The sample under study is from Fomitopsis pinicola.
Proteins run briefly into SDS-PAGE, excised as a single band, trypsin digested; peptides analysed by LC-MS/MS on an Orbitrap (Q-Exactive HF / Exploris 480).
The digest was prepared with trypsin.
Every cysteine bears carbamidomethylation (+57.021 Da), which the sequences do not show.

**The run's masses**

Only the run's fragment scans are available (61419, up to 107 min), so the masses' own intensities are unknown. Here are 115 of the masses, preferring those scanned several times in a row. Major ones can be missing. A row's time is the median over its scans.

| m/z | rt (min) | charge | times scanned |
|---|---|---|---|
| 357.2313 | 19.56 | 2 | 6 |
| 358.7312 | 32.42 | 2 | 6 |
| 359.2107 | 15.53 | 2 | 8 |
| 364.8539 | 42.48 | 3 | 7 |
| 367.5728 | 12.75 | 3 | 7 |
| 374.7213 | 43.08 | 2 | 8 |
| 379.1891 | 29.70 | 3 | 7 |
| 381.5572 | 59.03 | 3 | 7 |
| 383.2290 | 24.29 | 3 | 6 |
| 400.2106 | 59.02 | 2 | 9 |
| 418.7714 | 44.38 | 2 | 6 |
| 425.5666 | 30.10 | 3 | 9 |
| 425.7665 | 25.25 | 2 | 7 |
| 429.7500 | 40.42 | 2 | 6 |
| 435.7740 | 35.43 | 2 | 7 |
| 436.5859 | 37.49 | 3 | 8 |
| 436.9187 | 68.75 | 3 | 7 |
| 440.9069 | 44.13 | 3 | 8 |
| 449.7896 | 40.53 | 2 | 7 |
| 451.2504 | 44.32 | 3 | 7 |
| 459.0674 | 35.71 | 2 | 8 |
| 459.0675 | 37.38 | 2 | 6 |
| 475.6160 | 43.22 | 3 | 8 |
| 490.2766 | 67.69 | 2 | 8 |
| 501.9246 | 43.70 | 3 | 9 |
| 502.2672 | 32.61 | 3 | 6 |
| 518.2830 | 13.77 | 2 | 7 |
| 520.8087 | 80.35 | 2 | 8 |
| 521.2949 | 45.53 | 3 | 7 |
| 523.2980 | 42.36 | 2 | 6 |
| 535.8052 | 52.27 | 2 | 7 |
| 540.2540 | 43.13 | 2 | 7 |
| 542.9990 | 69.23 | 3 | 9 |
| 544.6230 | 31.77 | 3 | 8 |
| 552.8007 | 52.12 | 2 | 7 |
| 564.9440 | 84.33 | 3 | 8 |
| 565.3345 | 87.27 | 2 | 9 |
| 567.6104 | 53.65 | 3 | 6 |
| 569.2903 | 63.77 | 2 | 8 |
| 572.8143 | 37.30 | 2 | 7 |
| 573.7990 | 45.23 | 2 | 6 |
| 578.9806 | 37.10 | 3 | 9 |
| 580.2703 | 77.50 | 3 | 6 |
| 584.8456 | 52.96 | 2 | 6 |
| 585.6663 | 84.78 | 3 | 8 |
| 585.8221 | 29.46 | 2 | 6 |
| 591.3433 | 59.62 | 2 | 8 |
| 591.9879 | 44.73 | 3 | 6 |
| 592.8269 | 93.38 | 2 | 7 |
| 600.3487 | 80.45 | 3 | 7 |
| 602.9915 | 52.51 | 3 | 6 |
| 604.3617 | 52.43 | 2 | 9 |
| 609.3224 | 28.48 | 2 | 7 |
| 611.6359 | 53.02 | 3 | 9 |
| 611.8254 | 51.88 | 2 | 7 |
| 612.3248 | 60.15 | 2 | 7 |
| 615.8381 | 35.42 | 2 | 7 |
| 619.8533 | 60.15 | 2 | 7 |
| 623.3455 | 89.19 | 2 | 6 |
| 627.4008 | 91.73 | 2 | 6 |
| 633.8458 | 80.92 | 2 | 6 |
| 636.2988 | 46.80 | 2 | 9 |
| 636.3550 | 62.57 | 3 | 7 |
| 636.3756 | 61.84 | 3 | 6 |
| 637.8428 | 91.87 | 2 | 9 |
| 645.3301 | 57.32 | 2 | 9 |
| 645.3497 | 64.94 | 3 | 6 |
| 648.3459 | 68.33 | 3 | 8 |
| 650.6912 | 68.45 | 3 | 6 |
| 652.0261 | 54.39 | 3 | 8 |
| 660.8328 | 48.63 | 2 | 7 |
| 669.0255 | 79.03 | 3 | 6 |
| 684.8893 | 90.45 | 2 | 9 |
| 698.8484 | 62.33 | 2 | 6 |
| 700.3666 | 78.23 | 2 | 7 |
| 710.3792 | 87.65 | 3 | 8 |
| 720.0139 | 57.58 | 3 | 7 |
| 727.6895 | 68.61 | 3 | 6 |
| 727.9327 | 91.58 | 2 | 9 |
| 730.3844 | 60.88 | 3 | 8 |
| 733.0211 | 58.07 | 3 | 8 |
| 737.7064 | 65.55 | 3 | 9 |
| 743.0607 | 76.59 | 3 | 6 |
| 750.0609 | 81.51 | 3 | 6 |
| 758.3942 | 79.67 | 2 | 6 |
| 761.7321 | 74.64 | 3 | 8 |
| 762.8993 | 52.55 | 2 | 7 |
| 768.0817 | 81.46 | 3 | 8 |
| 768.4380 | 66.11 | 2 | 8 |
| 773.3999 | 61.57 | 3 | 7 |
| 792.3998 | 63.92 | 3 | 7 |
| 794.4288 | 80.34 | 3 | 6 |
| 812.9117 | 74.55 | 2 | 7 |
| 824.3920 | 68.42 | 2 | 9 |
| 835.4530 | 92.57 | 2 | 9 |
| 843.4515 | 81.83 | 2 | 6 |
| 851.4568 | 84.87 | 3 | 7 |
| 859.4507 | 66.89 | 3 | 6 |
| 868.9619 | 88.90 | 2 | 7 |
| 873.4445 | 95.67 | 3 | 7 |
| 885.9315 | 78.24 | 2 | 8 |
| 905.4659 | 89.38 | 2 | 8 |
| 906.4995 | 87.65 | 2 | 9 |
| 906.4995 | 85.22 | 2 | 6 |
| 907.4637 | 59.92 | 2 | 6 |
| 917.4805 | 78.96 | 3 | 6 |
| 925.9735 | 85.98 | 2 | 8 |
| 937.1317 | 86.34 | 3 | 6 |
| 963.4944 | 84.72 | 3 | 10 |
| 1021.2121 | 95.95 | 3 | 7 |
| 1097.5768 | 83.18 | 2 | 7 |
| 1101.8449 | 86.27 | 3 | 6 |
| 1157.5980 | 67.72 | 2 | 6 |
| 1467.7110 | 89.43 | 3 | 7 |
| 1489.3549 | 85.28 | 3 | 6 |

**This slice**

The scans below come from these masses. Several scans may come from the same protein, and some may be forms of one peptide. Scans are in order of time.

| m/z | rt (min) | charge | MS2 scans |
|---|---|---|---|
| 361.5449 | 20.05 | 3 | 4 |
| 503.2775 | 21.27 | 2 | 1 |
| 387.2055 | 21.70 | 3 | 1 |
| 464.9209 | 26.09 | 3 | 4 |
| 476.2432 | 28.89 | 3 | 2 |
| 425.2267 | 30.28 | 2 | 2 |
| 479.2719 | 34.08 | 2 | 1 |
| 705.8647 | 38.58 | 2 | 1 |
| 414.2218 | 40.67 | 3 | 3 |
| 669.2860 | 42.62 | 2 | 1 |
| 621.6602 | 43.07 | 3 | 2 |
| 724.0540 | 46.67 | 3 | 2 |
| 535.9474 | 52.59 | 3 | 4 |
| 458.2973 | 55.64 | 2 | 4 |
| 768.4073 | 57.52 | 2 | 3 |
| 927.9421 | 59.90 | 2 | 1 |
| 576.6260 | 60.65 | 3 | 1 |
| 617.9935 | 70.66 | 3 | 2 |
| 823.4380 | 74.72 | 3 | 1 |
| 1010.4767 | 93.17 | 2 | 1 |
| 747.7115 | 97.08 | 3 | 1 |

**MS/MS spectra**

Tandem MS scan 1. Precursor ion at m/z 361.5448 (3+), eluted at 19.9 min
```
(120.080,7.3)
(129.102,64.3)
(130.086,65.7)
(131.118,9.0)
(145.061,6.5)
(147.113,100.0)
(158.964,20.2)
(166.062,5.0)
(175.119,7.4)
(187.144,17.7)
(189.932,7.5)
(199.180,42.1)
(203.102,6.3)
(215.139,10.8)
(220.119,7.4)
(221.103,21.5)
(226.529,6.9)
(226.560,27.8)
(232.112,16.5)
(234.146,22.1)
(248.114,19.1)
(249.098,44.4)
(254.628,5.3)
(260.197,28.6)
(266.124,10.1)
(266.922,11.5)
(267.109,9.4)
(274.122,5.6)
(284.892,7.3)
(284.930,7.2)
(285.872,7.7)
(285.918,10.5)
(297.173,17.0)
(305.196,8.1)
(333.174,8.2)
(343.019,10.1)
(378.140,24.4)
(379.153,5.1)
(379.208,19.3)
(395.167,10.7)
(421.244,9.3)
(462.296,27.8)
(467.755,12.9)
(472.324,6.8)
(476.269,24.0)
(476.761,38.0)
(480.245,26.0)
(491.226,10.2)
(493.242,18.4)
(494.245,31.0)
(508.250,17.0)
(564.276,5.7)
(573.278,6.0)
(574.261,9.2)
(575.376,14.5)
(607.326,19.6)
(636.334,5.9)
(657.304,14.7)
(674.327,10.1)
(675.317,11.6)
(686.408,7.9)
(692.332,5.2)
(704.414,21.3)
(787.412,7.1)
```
Annotated peaks: 147.113 [y1 +K]; 260.197 [y2 +I]; 462.296 [y4 +TT]; 575.376 [y5 +L]; 704.414 [y6 +E]; 421.244 [y7 2+ +H]; 379.208 [b3 +LQH]; 508.250 [b4 +E]; 254.628 [b4 2+]; 129.102 [y1-H2O]; 130.086 [y1-NH3]; 686.408 [y6-H2O]; 476.269 [y8-H2O 2+]; 476.761 [y8-NH3 2+]; 491.226 [b4-NH3]; 395.167 [internal-QHE]
Possible sequences:
  LQHELTTIK (0.99)
From: Pyruvate decarboxylase (FOMPIDRAFT_1025354, S8DTF3, Fomitopsis schrenkii)

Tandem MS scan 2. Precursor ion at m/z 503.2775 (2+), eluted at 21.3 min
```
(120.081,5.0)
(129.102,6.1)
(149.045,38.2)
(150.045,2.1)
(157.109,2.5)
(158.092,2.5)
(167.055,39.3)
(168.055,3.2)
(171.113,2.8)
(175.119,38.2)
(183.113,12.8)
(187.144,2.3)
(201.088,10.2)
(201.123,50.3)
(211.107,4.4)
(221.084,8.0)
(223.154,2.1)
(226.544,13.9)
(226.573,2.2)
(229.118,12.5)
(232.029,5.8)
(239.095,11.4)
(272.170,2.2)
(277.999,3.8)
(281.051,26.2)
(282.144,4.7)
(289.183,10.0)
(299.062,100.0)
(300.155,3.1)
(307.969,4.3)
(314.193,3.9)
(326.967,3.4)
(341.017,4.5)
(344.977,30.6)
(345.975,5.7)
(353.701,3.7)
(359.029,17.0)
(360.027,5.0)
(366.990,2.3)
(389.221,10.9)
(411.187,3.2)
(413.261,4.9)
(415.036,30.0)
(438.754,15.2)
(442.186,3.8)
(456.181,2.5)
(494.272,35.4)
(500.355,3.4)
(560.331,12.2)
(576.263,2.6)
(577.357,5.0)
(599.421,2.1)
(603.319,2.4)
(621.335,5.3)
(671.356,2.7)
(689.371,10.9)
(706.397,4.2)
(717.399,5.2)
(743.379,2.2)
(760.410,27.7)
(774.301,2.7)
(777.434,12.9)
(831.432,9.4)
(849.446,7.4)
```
Annotated peaks: 175.119 [y1 +R]; 577.357 [y4 +FVR]; 289.183 [y4 2+]; 706.397 [y5 +E]; 353.701 [y5 2+]; 777.434 [y6 +A]; 389.221 [y6 2+]; 438.754 [y7 2+ +V]; 229.118 [b2 +EV]; 300.155 [b3 +A]; 576.263 [b5 +EF]; 831.432 [b7 +VR]; 157.109 [y1-H2O]; 158.092 [y1-NH3]; 314.193 [y2-NH3]; 413.261 [y3-NH3]; 560.331 [y4-NH3]; 689.371 [y5-NH3]; 760.410 [y6-NH3]; 211.107 [b2-H2O]; 282.144 [b3-H2O]; 411.187 [b4-H2O]; 201.123 [a2]; 494.272 [prec-H2O 2+]; 171.113 [internal-VA]; 201.088 [internal-AE]; 120.081 [imm(F)]
Possible sequences:
  EVAEFVRR (0.99)
From: Pyruvate decarboxylase (FOMPIDRAFT_1025354, S8DTF3, Fomitopsis schrenkii)

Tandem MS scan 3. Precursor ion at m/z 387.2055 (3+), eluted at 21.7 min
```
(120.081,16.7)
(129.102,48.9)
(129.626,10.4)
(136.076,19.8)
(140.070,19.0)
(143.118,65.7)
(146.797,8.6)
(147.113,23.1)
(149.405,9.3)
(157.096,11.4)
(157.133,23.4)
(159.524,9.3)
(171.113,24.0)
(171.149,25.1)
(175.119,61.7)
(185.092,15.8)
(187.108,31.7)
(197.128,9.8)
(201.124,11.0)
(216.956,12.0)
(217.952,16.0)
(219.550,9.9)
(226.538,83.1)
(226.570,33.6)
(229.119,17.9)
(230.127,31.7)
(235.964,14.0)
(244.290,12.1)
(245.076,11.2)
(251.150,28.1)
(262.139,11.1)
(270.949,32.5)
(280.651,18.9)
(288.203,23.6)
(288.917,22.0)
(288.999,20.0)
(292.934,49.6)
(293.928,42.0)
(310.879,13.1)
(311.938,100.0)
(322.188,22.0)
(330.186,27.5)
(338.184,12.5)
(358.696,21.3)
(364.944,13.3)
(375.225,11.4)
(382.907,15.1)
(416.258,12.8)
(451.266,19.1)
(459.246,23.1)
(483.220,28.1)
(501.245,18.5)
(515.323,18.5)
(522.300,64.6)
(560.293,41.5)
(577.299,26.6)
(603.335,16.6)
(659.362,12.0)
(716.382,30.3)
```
Annotated peaks: 175.119 [y1 +R]; 288.203 [y2 +L]; 451.266 [y3 +Y]; 522.300 [y4 +A]; 659.362 [y5 +H]; 330.186 [y5 2+]; 251.150 [b2 +HL]; 338.184 [b3 +S]; 501.245 [b4 +Y]; 136.076 [imm(Y)]
Possible sequences:
  HLSYHAYLR (0.99)
From: Nuclear protein localization protein 4 (FOMPIDRAFT_1028149, S8G259, Fomitopsis schrenkii)

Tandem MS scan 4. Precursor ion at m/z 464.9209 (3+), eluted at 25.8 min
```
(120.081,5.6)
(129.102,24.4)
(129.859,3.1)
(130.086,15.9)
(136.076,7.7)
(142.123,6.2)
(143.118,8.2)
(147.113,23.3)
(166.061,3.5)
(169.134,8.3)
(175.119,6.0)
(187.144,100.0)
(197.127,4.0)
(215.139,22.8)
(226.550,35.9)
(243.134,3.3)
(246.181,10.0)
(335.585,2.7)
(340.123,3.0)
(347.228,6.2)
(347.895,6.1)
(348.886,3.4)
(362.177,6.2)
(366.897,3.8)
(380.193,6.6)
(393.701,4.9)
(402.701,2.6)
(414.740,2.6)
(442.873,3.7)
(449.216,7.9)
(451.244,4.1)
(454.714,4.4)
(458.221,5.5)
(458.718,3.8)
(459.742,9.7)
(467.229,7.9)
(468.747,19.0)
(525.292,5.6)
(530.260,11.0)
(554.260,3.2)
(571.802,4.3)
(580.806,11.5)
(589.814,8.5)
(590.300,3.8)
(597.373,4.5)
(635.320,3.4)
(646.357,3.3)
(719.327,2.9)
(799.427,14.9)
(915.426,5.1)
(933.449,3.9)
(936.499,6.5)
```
Annotated peaks: 147.113 [y1 +K]; 246.181 [y2 +V]; 347.228 [y3 +T]; 597.373 [y5 +HL]; 799.427 [y7 +SD]; 936.499 [y8 +H]; 468.747 [y8 2+]; 525.292 [y9 2+ +L]; 589.814 [y10 2+ +E]; 646.357 [y11 2+ +I]; 215.139 [b2 +TI]; 933.449 [b8]; 467.229 [b8 2+]; 129.102 [y1-H2O]; 130.086 [y1-NH3]; 459.742 [y8-H2O 2+]; 580.806 [y10-H2O 2+]; 197.127 [b2-H2O]; 915.426 [b8-H2O]; 458.221 [b8-H2O 2+]; 187.144 [a2]; 243.134 [internal-IE]; 380.193 [internal-ELH]
Possible sequences:
  TIELHSDHLTVK (0.99)
From: Pyruvate decarboxylase (FOMPIDRAFT_1025354, S8DTF3, Fomitopsis schrenkii)

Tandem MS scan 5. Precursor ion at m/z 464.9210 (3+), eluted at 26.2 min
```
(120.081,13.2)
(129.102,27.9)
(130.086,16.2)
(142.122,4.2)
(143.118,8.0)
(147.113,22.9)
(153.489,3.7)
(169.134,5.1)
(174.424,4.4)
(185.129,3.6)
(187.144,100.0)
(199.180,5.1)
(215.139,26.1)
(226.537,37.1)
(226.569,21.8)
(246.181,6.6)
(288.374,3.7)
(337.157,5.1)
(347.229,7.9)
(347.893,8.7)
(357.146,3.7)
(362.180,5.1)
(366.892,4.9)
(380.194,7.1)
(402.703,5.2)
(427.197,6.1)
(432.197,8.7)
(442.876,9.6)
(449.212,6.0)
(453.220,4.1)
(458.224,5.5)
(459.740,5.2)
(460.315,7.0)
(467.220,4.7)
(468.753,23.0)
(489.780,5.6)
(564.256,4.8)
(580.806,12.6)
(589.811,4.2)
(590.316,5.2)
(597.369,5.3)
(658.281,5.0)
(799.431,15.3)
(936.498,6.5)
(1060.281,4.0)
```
Same precursor as scan 4 and at about the same time. The peaks in common include that scan's y1, y2, y3, y5, y7, y8, y8 2+ and y10 2+.
Annotated peaks: 147.113 [y1 +K]; 246.181 [y2 +V]; 347.229 [y3 +T]; 460.315 [y4 +L]; 597.369 [y5 +H]; 799.431 [y7 +SD]; 936.498 [y8 +H]; 468.753 [y8 2+]; 589.811 [y10 2+ +EL]; 215.139 [b2 +TI]; 467.220 [b8 2+]; 129.102 [y1-H2O]; 130.086 [y1-NH3]; 459.740 [y8-H2O 2+]; 580.806 [y10-H2O 2+]; 458.224 [b8-H2O 2+]; 187.144 [a2]; 362.180 [internal-ELH-H2O]; 380.194 [internal-ELH]; 590.316 [y10 2+ 13C]
Possible sequences:
  TIELHSDHLTVK (0.99)
From: Pyruvate decarboxylase (FOMPIDRAFT_1025354, S8DTF3, Fomitopsis schrenkii)

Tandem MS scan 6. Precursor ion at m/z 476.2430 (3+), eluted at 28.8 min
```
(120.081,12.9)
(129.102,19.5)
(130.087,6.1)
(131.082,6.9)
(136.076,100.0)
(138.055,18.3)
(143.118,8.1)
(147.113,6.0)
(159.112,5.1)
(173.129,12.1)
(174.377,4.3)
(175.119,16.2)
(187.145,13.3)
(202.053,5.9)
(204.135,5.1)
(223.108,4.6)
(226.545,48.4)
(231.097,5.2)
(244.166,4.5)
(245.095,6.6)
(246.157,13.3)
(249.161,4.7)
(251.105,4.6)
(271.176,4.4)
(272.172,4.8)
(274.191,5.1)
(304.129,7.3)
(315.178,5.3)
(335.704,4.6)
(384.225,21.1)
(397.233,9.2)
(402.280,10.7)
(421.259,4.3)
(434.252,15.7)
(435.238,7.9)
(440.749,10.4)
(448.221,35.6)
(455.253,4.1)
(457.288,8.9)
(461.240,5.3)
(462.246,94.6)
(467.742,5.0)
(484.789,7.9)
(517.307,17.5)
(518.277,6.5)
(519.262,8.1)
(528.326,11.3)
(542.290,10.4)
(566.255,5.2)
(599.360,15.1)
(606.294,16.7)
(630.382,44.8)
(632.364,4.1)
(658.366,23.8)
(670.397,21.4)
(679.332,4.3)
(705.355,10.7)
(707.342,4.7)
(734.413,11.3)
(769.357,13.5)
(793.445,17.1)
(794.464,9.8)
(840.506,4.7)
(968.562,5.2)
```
Annotated peaks: 147.113 [y1 +K]; 204.135 [y2 +G]; 448.221 [y4 +PM(+15.99)]; 519.262 [y5 +A]; 606.294 [y6 +S]; 769.357 [y7 +Y]; 315.178 [b3 +RTG]; 462.246 [b4 +F]; 658.366 [b6 +PV]; 129.102 [y1-H2O]; 130.087 [y1-NH3]; 384.225 [y4-CH4SO]; 705.355 [y7-CH4SO]; 434.252 [a4]; 120.081 [imm(F)]; 136.076 [imm(Y)]
Possible sequences:
  RTGFPVYSAPM(+15.99)GK (0.99)
From: Pyruvate decarboxylase (FOMPIDRAFT_1025354, S8DTF3, Fomitopsis schrenkii)

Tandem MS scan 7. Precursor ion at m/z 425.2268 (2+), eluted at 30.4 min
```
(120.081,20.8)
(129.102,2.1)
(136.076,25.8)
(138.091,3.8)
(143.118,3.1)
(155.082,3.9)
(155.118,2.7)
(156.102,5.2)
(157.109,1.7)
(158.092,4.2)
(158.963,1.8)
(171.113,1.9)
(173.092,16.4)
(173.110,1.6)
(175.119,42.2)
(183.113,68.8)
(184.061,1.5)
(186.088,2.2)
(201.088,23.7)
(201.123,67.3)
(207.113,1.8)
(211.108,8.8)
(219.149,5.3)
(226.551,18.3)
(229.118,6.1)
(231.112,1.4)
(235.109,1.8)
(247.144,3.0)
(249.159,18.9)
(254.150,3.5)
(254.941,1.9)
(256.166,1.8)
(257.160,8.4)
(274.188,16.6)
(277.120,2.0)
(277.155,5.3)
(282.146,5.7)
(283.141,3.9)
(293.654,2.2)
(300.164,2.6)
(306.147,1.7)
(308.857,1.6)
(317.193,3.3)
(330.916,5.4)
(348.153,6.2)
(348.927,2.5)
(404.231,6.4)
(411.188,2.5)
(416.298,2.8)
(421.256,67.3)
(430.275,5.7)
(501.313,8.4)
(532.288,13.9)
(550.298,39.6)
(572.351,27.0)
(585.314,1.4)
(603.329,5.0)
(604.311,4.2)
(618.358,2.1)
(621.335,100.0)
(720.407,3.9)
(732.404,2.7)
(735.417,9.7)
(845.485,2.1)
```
Against scan 2, this peptide measures about 156.10 Da lighter. Shared peaks include scan 2's b2 and y1. Moved by the same mass: scan 2's y4 to 421.256 (y3 here), y5 to 550.298 (y4 here), y6 to 621.335 (y5 here).
Annotated peaks: 175.119 [y1 +R]; 274.188 [y2 +V]; 421.256 [y3 +F]; 550.298 [y4 +E]; 621.335 [y5 +A]; 720.407 [y6 +V]; 229.118 [b2 +EV]; 157.109 [y1-H2O]; 158.092 [y1-NH3]; 257.160 [y2-NH3]; 404.231 [y3-NH3]; 532.288 [y4-H2O]; 603.329 [y5-H2O]; 604.311 [y5-NH3]; 211.108 [b2-H2O]; 282.146 [b3-H2O]; 411.188 [b4-H2O]; 201.123 [a2]; 143.118 [internal-VA-CO]; 171.113 [internal-VA]; 173.092 [internal-AE-CO]; 201.088 [internal-AE]; 219.149 [internal-FV-CO]; 247.144 [internal-FV]; 277.120 [internal-EF]; 348.153 [internal-AEF]; 120.081 [imm(F)]
Possible sequences:
  EVAEFVR (0.99)
From: Pyruvate decarboxylase (FOMPIDRAFT_1025354, S8DTF3, Fomitopsis schrenkii)
Probable co-eluting peptide: FPGQLNSDLRK, 3+, precursor 425.57. Ions: 416.298 [y3]; 618.358 [y5]; 732.404 [y6]; 845.485 [y7]

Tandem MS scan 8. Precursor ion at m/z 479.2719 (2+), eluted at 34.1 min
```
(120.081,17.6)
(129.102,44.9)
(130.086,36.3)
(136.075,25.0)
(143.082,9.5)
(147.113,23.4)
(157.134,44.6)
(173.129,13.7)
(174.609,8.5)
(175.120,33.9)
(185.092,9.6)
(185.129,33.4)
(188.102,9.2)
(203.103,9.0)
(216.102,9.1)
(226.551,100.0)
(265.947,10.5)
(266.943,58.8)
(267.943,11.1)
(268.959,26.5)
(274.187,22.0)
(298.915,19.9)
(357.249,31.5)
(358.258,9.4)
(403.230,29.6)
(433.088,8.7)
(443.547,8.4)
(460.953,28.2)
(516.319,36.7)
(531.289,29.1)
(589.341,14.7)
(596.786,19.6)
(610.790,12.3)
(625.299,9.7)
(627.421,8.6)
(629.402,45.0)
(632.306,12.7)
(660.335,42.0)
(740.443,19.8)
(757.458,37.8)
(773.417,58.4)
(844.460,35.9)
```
Annotated peaks: 175.120 [y1 +R]; 403.230 [y3 +VE]; 531.289 [y4 +Q]; 660.335 [y5 +E]; 773.417 [y6 +L]; 844.460 [y7 +A]; 185.129 [b2 +LA]; 157.134 [a2]
Possible sequences:
  LALEQVER (0.99)
From: Aminoglycoside phosphotransferase domain-containing protein (FOMPIDRAFT_1019415, S8F0Y1, Fomitopsis schrenkii)

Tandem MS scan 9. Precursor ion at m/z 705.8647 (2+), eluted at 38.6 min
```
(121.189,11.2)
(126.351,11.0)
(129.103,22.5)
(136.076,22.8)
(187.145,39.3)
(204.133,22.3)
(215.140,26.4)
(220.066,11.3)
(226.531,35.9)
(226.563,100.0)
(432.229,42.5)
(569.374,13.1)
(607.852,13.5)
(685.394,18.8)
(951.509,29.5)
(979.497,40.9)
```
Annotated peaks: 204.133 [y2 +GK]; 432.229 [y4 +PM]; 979.497 [b9]; 129.103 [y1-H2O]; 951.509 [a9]; 136.076 [imm(Y)]
Possible sequences:
  RTGFPVYSAPMGK (0.60)
From: Pyruvate decarboxylase (FOMPIDRAFT_1025354, S8DTF3, Fomitopsis schrenkii), if the peptide is right

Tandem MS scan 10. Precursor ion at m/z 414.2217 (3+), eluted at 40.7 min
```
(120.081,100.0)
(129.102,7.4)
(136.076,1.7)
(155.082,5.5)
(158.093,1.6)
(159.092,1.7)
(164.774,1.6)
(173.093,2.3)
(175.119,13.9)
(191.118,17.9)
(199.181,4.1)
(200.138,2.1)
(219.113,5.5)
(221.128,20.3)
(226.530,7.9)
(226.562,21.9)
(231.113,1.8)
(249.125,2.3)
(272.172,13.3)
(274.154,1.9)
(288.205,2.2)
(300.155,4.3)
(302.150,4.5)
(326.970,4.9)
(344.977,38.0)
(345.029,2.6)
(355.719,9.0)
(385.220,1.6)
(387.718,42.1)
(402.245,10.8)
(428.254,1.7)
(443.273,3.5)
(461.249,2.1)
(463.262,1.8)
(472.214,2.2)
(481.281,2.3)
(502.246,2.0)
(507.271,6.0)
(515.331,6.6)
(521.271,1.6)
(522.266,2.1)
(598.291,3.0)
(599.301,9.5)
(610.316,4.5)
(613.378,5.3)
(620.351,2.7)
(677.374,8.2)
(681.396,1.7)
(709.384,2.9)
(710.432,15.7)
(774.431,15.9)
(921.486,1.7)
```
Annotated peaks: 175.119 [y1 +R]; 507.271 [y4 +GM(+15.99)K]; 620.351 [y5 +I]; 677.374 [y6 +G]; 774.431 [y7 +P]; 387.718 [y7 2+]; 921.486 [y8 +F]; 461.249 [y8 2+]; 219.113 [b2 +FA]; 158.093 [y1-NH3]; 443.273 [y4-CH4SO]; 613.378 [y6-CH4SO]; 710.432 [y7-CH4SO]; 355.719 [y7-CH4SO 2+]; 302.150 [b3-H2O]; 191.118 [a2]; 155.082 [internal-PG]; 173.093 [internal-AT]; 221.128 [internal-TF-CO]; 231.113 [internal-TF-H2O]; 249.125 [internal-TF]; 120.081 [imm(F)]
Possible sequences:
  FATFPGIGM(+15.99)KR (0.99)
From: Pyruvate decarboxylase (FOMPIDRAFT_1025354, S8DTF3, Fomitopsis schrenkii)

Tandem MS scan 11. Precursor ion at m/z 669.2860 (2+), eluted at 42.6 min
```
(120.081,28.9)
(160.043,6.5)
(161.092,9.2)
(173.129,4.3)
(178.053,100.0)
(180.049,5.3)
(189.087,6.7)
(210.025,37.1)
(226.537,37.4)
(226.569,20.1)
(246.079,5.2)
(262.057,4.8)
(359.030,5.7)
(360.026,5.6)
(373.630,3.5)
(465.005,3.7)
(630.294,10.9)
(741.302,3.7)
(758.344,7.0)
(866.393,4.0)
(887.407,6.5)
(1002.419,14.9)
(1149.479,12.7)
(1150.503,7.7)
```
Annotated peaks: 630.294 [y4]; 758.344 [y5 +Q]; 887.407 [y6 +E]; 1002.419 [y7 +D]; 1149.479 [y8 +F]; 189.087 [b2 +TS]; 161.092 [a2]; 120.081 [imm(F)]
Possible sequences:
  TSFDEQYERY (0.99)
From: Pyruvate decarboxylase (FOMPIDRAFT_1025354, S8DTF3, Fomitopsis schrenkii)

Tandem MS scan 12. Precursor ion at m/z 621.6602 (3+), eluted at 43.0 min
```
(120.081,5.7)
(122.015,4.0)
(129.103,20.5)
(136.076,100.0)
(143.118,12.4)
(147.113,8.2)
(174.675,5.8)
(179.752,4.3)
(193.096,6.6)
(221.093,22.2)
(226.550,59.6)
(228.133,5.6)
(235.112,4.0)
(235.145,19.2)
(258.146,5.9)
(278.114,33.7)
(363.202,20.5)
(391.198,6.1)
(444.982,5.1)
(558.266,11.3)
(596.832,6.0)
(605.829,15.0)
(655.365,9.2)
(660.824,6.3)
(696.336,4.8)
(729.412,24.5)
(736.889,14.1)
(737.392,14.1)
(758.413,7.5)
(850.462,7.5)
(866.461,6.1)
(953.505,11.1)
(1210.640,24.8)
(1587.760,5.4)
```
Annotated peaks: 147.113 [y1 +K]; 729.412 [y6]; 866.461 [y7 +H]; 953.505 [y8 +S]; 1210.640 [y11 +GSL]; 605.829 [y11 2+]; 655.365 [y12 2+ +V]; 736.889 [y13 2+ +Y]; 850.462 [y16 2+ +GGI]; 221.093 [b2 +YG]; 278.114 [b3 +G]; 391.198 [b4 +I]; 129.103 [y1-H2O]; 258.146 [y2-H2O]; 193.096 [a2]; 363.202 [a4]; 228.133 [internal-GGI]; 136.076 [imm(Y)]; 737.392 [y13 2+ 13C]
Possible sequences:
  YGGIYVGSLSHPDIKEK (0.99)
From: Pyruvate decarboxylase (FOMPIDRAFT_1025354, S8DTF3, Fomitopsis schrenkii)

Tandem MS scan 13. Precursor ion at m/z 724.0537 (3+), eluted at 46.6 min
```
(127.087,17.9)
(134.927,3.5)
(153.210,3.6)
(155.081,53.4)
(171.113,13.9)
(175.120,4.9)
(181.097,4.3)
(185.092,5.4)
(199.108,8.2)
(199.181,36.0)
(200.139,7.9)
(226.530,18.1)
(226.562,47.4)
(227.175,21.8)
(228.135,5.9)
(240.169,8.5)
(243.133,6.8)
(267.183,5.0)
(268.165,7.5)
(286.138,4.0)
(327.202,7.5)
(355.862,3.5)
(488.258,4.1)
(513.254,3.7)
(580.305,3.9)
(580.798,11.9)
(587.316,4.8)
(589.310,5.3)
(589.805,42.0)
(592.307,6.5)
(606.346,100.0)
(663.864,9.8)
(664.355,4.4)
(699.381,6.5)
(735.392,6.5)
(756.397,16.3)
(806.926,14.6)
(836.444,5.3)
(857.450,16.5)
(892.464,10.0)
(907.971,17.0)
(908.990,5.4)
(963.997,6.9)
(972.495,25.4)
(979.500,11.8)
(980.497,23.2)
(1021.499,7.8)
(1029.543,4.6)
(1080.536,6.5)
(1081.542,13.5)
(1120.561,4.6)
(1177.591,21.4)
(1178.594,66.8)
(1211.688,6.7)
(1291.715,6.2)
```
Annotated peaks: 175.120 [y1 +R]; 1211.688 [y11]; 606.346 [y11 2+]; 663.864 [y12 2+ +D]; 699.381 [y13 2+ +A]; 756.397 [y14 2+ +N]; 806.926 [y15 2+ +T]; 857.450 [y16 2+ +T]; 907.971 [y17 2+ +T]; 972.495 [y18 2+ +E]; 227.175 [b2 +IL]; 963.997 [y18-NH3 2+]; 199.181 [a2]; 286.138 [internal-PST]
Possible sequences:
  ILETTTNADPSTLAISNRPR (0.90)
From: Nuclear protein localization protein 4 (FOMPIDRAFT_1028149, S8G259, Fomitopsis schrenkii)
Probable co-eluting peptide: GPIPTSGTFVNQAR, 2+, precursor 722.88. Ions: 155.081 [b2]; 268.165 [b3]; 488.258 [y4]; 892.464 [y8]; 979.500 [y9]

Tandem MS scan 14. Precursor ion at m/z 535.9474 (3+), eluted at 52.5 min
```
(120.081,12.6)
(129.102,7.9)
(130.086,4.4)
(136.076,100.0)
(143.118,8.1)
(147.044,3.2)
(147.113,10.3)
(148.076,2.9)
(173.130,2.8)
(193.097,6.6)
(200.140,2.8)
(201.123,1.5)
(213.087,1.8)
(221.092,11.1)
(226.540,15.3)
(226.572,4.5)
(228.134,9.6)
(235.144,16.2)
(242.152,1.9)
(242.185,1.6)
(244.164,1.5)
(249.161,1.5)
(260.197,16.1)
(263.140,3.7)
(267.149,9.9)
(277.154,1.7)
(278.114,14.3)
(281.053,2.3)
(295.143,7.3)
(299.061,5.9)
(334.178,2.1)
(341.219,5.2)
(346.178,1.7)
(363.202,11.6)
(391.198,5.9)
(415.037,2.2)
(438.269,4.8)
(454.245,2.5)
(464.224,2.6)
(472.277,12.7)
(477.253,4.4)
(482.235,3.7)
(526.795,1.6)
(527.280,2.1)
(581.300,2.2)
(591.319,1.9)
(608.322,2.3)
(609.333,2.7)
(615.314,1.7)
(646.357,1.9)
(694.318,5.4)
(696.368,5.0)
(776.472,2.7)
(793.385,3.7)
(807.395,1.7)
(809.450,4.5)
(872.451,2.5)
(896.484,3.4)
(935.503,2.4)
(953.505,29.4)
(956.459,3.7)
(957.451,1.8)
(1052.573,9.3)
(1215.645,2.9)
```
Against scan 12, this peptide measures about 257.14 Da lighter. Recurring here: scan 12's b2, b3, b4 and y1. Shifted by that mass, divided by the ion's charge: scan 12's y6 to 472.277 (y4 here), y7 to 609.333 (y5 here), y8 to 696.368 (y6 here), y11 to 953.505 (y9 here), y11 2+ to 477.253 (y9 2+ here).
Annotated peaks: 147.113 [y1 +K]; 260.197 [y2 +I]; 472.277 [y4 +PD]; 609.333 [y5 +H]; 696.368 [y6 +S]; 809.450 [y7 +L]; 896.484 [y8 +S]; 953.505 [y9 +G]; 477.253 [y9 2+]; 1052.573 [y10 +V]; 526.795 [y10 2+]; 1215.645 [y11 +Y]; 608.322 [y11 2+]; 221.092 [b2 +YG]; 278.114 [b3 +G]; 391.198 [b4 +I]; 129.102 [y1-H2O]; 130.086 [y1-NH3]; 242.185 [y2-H2O]; 591.319 [y5-H2O]; 935.503 [y9-H2O]; 193.097 [a2]; 363.202 [a4]; 173.130 [internal-SL-CO]; 201.123 [internal-SL]; 213.087 [internal-PD]; 228.134 [internal-GGI]; 235.144 [internal-YV-CO]; 249.161 [internal-IY-CO]; 263.140 [internal-YV]; 277.154 [internal-IY]; 334.178 [internal-GIY]; 136.076 [imm(Y)]
Possible sequences:
  YGGIYVGSLSHPDIK (0.99)
From: Pyruvate decarboxylase (FOMPIDRAFT_1025354, S8DTF3, Fomitopsis schrenkii)

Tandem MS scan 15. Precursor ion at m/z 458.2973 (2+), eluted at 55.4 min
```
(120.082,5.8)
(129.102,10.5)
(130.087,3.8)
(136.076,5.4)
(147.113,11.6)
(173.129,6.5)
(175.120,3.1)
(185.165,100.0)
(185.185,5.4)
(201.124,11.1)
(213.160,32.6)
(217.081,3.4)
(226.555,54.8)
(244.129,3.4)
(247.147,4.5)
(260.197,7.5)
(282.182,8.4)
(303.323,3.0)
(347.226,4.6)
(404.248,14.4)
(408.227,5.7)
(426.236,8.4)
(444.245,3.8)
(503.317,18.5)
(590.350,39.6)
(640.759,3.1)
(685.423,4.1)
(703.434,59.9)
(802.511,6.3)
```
Annotated peaks: 147.113 [y1 +K]; 260.197 [y2 +L]; 347.226 [y3 +S]; 404.248 [y4 +G]; 503.317 [y5 +V]; 590.350 [y6 +S]; 703.434 [y7 +I]; 802.511 [y8 +V]; 213.160 [b2 +LV]; 129.102 [y1-H2O]; 130.087 [y1-NH3]; 685.423 [y7-H2O]; 185.165 [a2]; 173.129 [internal-IS-CO]; 201.124 [internal-IS]; 244.129 [internal-SVG]
Possible sequences:
  LVISVGSLK (0.99)
From: Pyruvate decarboxylase (FOMPIDRAFT_1025354, S8DTF3, Fomitopsis schrenkii)

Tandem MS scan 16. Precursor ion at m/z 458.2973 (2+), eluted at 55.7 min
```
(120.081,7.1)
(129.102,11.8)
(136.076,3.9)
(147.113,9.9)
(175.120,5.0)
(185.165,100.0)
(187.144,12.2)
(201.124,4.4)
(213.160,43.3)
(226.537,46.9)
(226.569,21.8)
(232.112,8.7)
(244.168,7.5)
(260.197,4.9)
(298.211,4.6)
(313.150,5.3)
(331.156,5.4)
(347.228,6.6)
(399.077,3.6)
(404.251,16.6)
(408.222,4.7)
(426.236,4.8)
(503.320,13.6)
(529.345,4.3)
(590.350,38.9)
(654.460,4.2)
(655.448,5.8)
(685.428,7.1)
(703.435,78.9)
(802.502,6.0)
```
Same precursor as scan 15 and at about the same time. Recurring here: that scan's y1, y2, y3, y4, y5, y6, y7 and y8.
Annotated peaks: 147.113 [y1 +K]; 260.197 [y2 +L]; 347.228 [y3 +S]; 404.251 [y4 +G]; 503.320 [y5 +V]; 590.350 [y6 +S]; 703.435 [y7 +I]; 802.502 [y8 +V]; 213.160 [b2 +LV]; 129.102 [y1-H2O]; 685.428 [y7-H2O]; 185.165 [a2]; 201.124 [internal-IS]
Possible sequences:
  LVISVGSLK (0.99)
From: Pyruvate decarboxylase (FOMPIDRAFT_1025354, S8DTF3, Fomitopsis schrenkii)

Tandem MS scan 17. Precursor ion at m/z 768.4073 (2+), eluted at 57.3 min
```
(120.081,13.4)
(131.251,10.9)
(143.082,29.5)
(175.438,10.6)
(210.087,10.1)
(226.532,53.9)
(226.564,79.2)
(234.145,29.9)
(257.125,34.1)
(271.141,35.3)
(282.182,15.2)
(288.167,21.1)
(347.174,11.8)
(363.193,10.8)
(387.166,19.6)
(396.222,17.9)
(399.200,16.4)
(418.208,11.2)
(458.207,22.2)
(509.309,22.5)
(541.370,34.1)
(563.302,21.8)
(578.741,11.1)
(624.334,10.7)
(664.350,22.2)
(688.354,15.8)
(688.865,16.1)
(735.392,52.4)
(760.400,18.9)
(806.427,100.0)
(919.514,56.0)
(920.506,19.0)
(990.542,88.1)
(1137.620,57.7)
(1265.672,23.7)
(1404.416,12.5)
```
Annotated peaks: 234.145 [y2 +SK]; 363.193 [y3 +E]; 563.302 [y5 +SL]; 664.350 [y6 +T]; 735.392 [y7 +A]; 806.427 [y8 +A]; 919.514 [y9 +I]; 990.542 [y10 +A]; 1137.620 [y11 +F]; 1265.672 [y12 +Q]; 143.082 [b2 +AA]; 271.141 [b3 +Q]; 399.200 [b4 +Q]; 624.334 [y12-H2O 2+]; 688.865 [y13-NH3 2+]; 257.125 [internal-QQ]; 347.174 [internal-QFA]; 120.081 [imm(F)]
Possible sequences:
  AAQQFAIAATSLESK (0.99)
From: Pyruvate decarboxylase (FOMPIDRAFT_1025354, S8DTF3, Fomitopsis schrenkii)

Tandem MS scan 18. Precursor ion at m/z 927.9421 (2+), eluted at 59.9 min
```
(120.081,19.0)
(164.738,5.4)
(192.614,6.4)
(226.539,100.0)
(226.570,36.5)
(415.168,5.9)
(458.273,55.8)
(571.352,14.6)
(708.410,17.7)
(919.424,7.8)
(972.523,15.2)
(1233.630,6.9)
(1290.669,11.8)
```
Annotated peaks: 458.273 [y4]; 571.352 [y5 +I]; 708.410 [y6 +H]; 972.523 [y8 +TY]; 1233.630 [y10 +NF]; 1290.669 [y11 +G]; 919.424 [prec-NH3 2+]; 120.081 [imm(F)]
Possible sequences:
  SDFNTGNFTYHIPVSR (0.90)
From: Pyruvate decarboxylase (FOMPIDRAFT_1025354, S8DTF3, Fomitopsis schrenkii)

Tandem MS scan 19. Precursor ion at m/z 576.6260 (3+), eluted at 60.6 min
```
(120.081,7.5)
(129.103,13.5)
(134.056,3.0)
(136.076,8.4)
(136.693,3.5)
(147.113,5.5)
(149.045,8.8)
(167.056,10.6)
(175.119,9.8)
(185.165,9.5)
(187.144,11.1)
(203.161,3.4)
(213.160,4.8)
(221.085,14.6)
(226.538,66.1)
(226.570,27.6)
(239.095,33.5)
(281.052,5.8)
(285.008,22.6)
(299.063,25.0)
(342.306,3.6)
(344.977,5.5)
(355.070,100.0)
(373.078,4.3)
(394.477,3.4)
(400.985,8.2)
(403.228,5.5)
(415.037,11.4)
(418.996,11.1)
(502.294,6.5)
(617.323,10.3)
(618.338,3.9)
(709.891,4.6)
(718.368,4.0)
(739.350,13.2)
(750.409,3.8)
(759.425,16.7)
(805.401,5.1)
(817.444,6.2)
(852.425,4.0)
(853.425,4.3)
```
Annotated peaks: 175.119 [y1 +R]; 403.228 [y3 +ID]; 502.294 [y4 +V]; 617.323 [y5 +D]; 718.368 [y6 +T]; 805.401 [y7 +S]; 739.350 [b6]; 852.425 [b7 +I]; 853.425 [b7 13C]
Possible sequences:
  MIDHLEIASTDVIDR (0.90)
From: Nuclear protein localization protein 4 (FOMPIDRAFT_1028149, S8G259, Fomitopsis schrenkii)

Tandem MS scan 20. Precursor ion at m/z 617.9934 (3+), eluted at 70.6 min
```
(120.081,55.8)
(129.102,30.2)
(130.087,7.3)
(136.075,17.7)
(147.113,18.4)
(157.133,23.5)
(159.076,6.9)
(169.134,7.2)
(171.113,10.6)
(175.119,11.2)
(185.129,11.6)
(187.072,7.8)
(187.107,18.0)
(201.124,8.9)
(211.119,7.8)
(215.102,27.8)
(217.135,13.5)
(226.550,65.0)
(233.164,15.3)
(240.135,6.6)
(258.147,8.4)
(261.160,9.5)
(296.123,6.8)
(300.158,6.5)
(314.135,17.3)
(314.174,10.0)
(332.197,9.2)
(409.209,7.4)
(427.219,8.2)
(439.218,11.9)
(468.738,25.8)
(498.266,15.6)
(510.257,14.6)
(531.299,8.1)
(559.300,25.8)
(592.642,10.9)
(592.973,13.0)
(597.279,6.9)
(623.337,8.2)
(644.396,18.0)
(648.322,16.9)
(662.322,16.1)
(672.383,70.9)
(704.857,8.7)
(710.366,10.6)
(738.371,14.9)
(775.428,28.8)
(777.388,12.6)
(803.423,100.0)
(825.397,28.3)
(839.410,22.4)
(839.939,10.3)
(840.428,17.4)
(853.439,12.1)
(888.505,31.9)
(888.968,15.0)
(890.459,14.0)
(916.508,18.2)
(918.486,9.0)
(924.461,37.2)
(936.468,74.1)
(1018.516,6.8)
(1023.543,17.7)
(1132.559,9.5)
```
Annotated peaks: 147.113 [y1 +K]; 439.218 [y3 +YE]; 510.257 [y4 +A]; 623.337 [y5 +L]; 738.371 [y6 +D]; 839.410 [y7 +T]; 936.468 [y8 +P]; 468.738 [y8 2+]; 559.300 [b5]; 672.383 [b6 +L]; 803.423 [b7 +M]; 916.508 [b8 +L]; 853.439 [b15 2+]; 129.102 [y1-H2O]; 130.087 [y1-NH3]; 258.147 [y2-H2O]; 211.119 [b2-NH3]; 775.428 [a7]; 296.123 [internal-PTD-H2O]; 300.158 [internal-DLA]; 314.135 [internal-PTD]; 427.219 [internal-LPTD]; 136.075 [imm(Y)]
Possible sequences:
  ARPAYLMLPTDLAYEK (0.99)
From: Pyruvate decarboxylase (FOMPIDRAFT_1025354, S8DTF3, Fomitopsis schrenkii)

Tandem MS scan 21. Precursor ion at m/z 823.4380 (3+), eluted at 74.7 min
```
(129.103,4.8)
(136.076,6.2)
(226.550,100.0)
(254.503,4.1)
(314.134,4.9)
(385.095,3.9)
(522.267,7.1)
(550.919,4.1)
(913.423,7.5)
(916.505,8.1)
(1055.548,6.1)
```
Annotated peaks: 522.267 [y4]; 1055.548 [y8]; 916.505 [b8]; 136.076 [imm(Y)]
Possible sequences:
  ARPAYLMLPTDLAYEKIPSYR (0.60)
From: Pyruvate decarboxylase (FOMPIDRAFT_1025354, S8DTF3, Fomitopsis schrenkii), if the peptide is right

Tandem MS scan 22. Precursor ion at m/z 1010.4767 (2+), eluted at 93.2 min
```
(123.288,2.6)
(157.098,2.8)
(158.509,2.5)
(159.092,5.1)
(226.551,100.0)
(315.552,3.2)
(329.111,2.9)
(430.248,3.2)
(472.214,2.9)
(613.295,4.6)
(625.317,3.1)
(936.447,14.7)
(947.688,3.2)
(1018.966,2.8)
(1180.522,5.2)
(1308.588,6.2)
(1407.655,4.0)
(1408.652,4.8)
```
Annotated peaks: 625.317 [y4]; 936.447 [y7 +PVD]; 1180.522 [y9 +ED]; 1308.588 [y10 +Q]; 1407.655 [y11 +V]; 613.295 [b5]; 157.098 [a2]; 159.092 [imm(W)]; 1408.652 [y11 13C]
Possible sequences:
  SPWELVQEDPVDTYWR (0.90)
From: Nuclear protein localization protein 4 (FOMPIDRAFT_1028149, S8G259, Fomitopsis schrenkii)

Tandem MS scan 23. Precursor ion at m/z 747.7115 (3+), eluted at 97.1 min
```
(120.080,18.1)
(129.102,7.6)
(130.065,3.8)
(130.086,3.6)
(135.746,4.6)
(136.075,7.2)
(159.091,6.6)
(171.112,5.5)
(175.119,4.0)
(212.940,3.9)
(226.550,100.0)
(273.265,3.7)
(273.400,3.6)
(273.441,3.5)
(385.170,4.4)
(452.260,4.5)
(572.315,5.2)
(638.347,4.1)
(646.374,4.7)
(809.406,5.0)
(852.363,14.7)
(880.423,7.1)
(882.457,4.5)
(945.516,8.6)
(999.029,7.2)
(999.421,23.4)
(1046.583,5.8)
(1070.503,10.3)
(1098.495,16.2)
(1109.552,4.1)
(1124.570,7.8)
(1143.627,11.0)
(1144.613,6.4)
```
Annotated peaks: 646.374 [y6]; 945.516 [y9 +ADI]; 1046.583 [y10 +T]; 1143.627 [y11 +P]; 572.315 [y11 2+]; 852.363 [b7]; 999.421 [b8 +F]; 1098.495 [b9 +V]; 129.102 [y1-H2O]; 130.086 [y1-NH3]; 1070.503 [a9]; 385.170 [internal-PTAD]; 120.080 [imm(F)]
Possible sequences:
  DGNFRFDFVPTADISELVAK (0.90)
From: Nuclear protein localization protein 4 (FOMPIDRAFT_1028149, S8G259, Fomitopsis schrenkii)

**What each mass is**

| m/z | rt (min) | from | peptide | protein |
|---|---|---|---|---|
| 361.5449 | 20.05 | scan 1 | LQHELTTIK | Pyruvate decarboxylase (S8DTF3) |
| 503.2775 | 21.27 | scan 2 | EVAEFVRR | Pyruvate decarboxylase (S8DTF3) |
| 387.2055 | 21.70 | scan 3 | HLSYHAYLR | Nuclear protein localization protein 4 (S8G259) |
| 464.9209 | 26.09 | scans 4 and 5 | TIELHSDHLTVK | Pyruvate decarboxylase (S8DTF3) |
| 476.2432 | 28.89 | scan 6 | RTGFPVYSAPM(+15.99)GK | Pyruvate decarboxylase (S8DTF3) |
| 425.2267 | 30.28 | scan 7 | EVAEFVR | Pyruvate decarboxylase (S8DTF3) |
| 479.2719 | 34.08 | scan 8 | LALEQVER | Aminoglycoside phosphotransferase domain-containing protein (S8F0Y1) |
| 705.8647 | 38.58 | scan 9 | RTGFPVYSAPMGK (uncertain) | Pyruvate decarboxylase (S8DTF3), if the peptide is right |
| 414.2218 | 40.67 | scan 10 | FATFPGIGM(+15.99)KR | Pyruvate decarboxylase (S8DTF3) |
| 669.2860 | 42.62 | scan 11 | TSFDEQYERY | Pyruvate decarboxylase (S8DTF3) |
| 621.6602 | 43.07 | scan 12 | YGGIYVGSLSHPDIKEK | Pyruvate decarboxylase (S8DTF3) |
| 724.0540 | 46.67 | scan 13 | ILETTTNADPSTLAISNRPR | Nuclear protein localization protein 4 (S8G259) |
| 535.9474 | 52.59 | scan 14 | YGGIYVGSLSHPDIK | Pyruvate decarboxylase (S8DTF3) |
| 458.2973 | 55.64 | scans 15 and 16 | LVISVGSLK | Pyruvate decarboxylase (S8DTF3) |
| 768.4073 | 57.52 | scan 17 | AAQQFAIAATSLESK | Pyruvate decarboxylase (S8DTF3) |
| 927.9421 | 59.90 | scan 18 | SDFNTGNFTYHIPVSR | Pyruvate decarboxylase (S8DTF3) |
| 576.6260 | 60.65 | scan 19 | MIDHLEIASTDVIDR | Nuclear protein localization protein 4 (S8G259) |
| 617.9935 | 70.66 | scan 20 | ARPAYLMLPTDLAYEK | Pyruvate decarboxylase (S8DTF3) |
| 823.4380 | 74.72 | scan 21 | ARPAYLMLPTDLAYEKIPSYR (uncertain) | Pyruvate decarboxylase (S8DTF3), if the peptide is right |
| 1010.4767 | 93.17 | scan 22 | SPWELVQEDPVDTYWR | Nuclear protein localization protein 4 (S8G259) |
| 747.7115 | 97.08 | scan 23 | DGNFRFDFVPTADISELVAK | Nuclear protein localization protein 4 (S8G259) |

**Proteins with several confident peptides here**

- Scans 1, 2, 4, 5, 6, 7, 10, 11, 12, 14, 15, 16, 17, 18 and 20: 13 peptides of Pyruvate decarboxylase (FOMPIDRAFT_1025354, S8DTF3, Fomitopsis schrenkii). These scans cover residues 16-24, 147-161, 179-194, 250-295 and 301-348 of its 589 residues. Scans 9 and 21 may belong here too.
- Scans 3, 13, 19, 22 and 23: 5 peptides of Nuclear protein localization protein 4 (FOMPIDRAFT_1028149, S8G259, Fomitopsis schrenkii). These scans cover residues 9-48, 105-120, 164-172 and 232-246 of its 664 residues.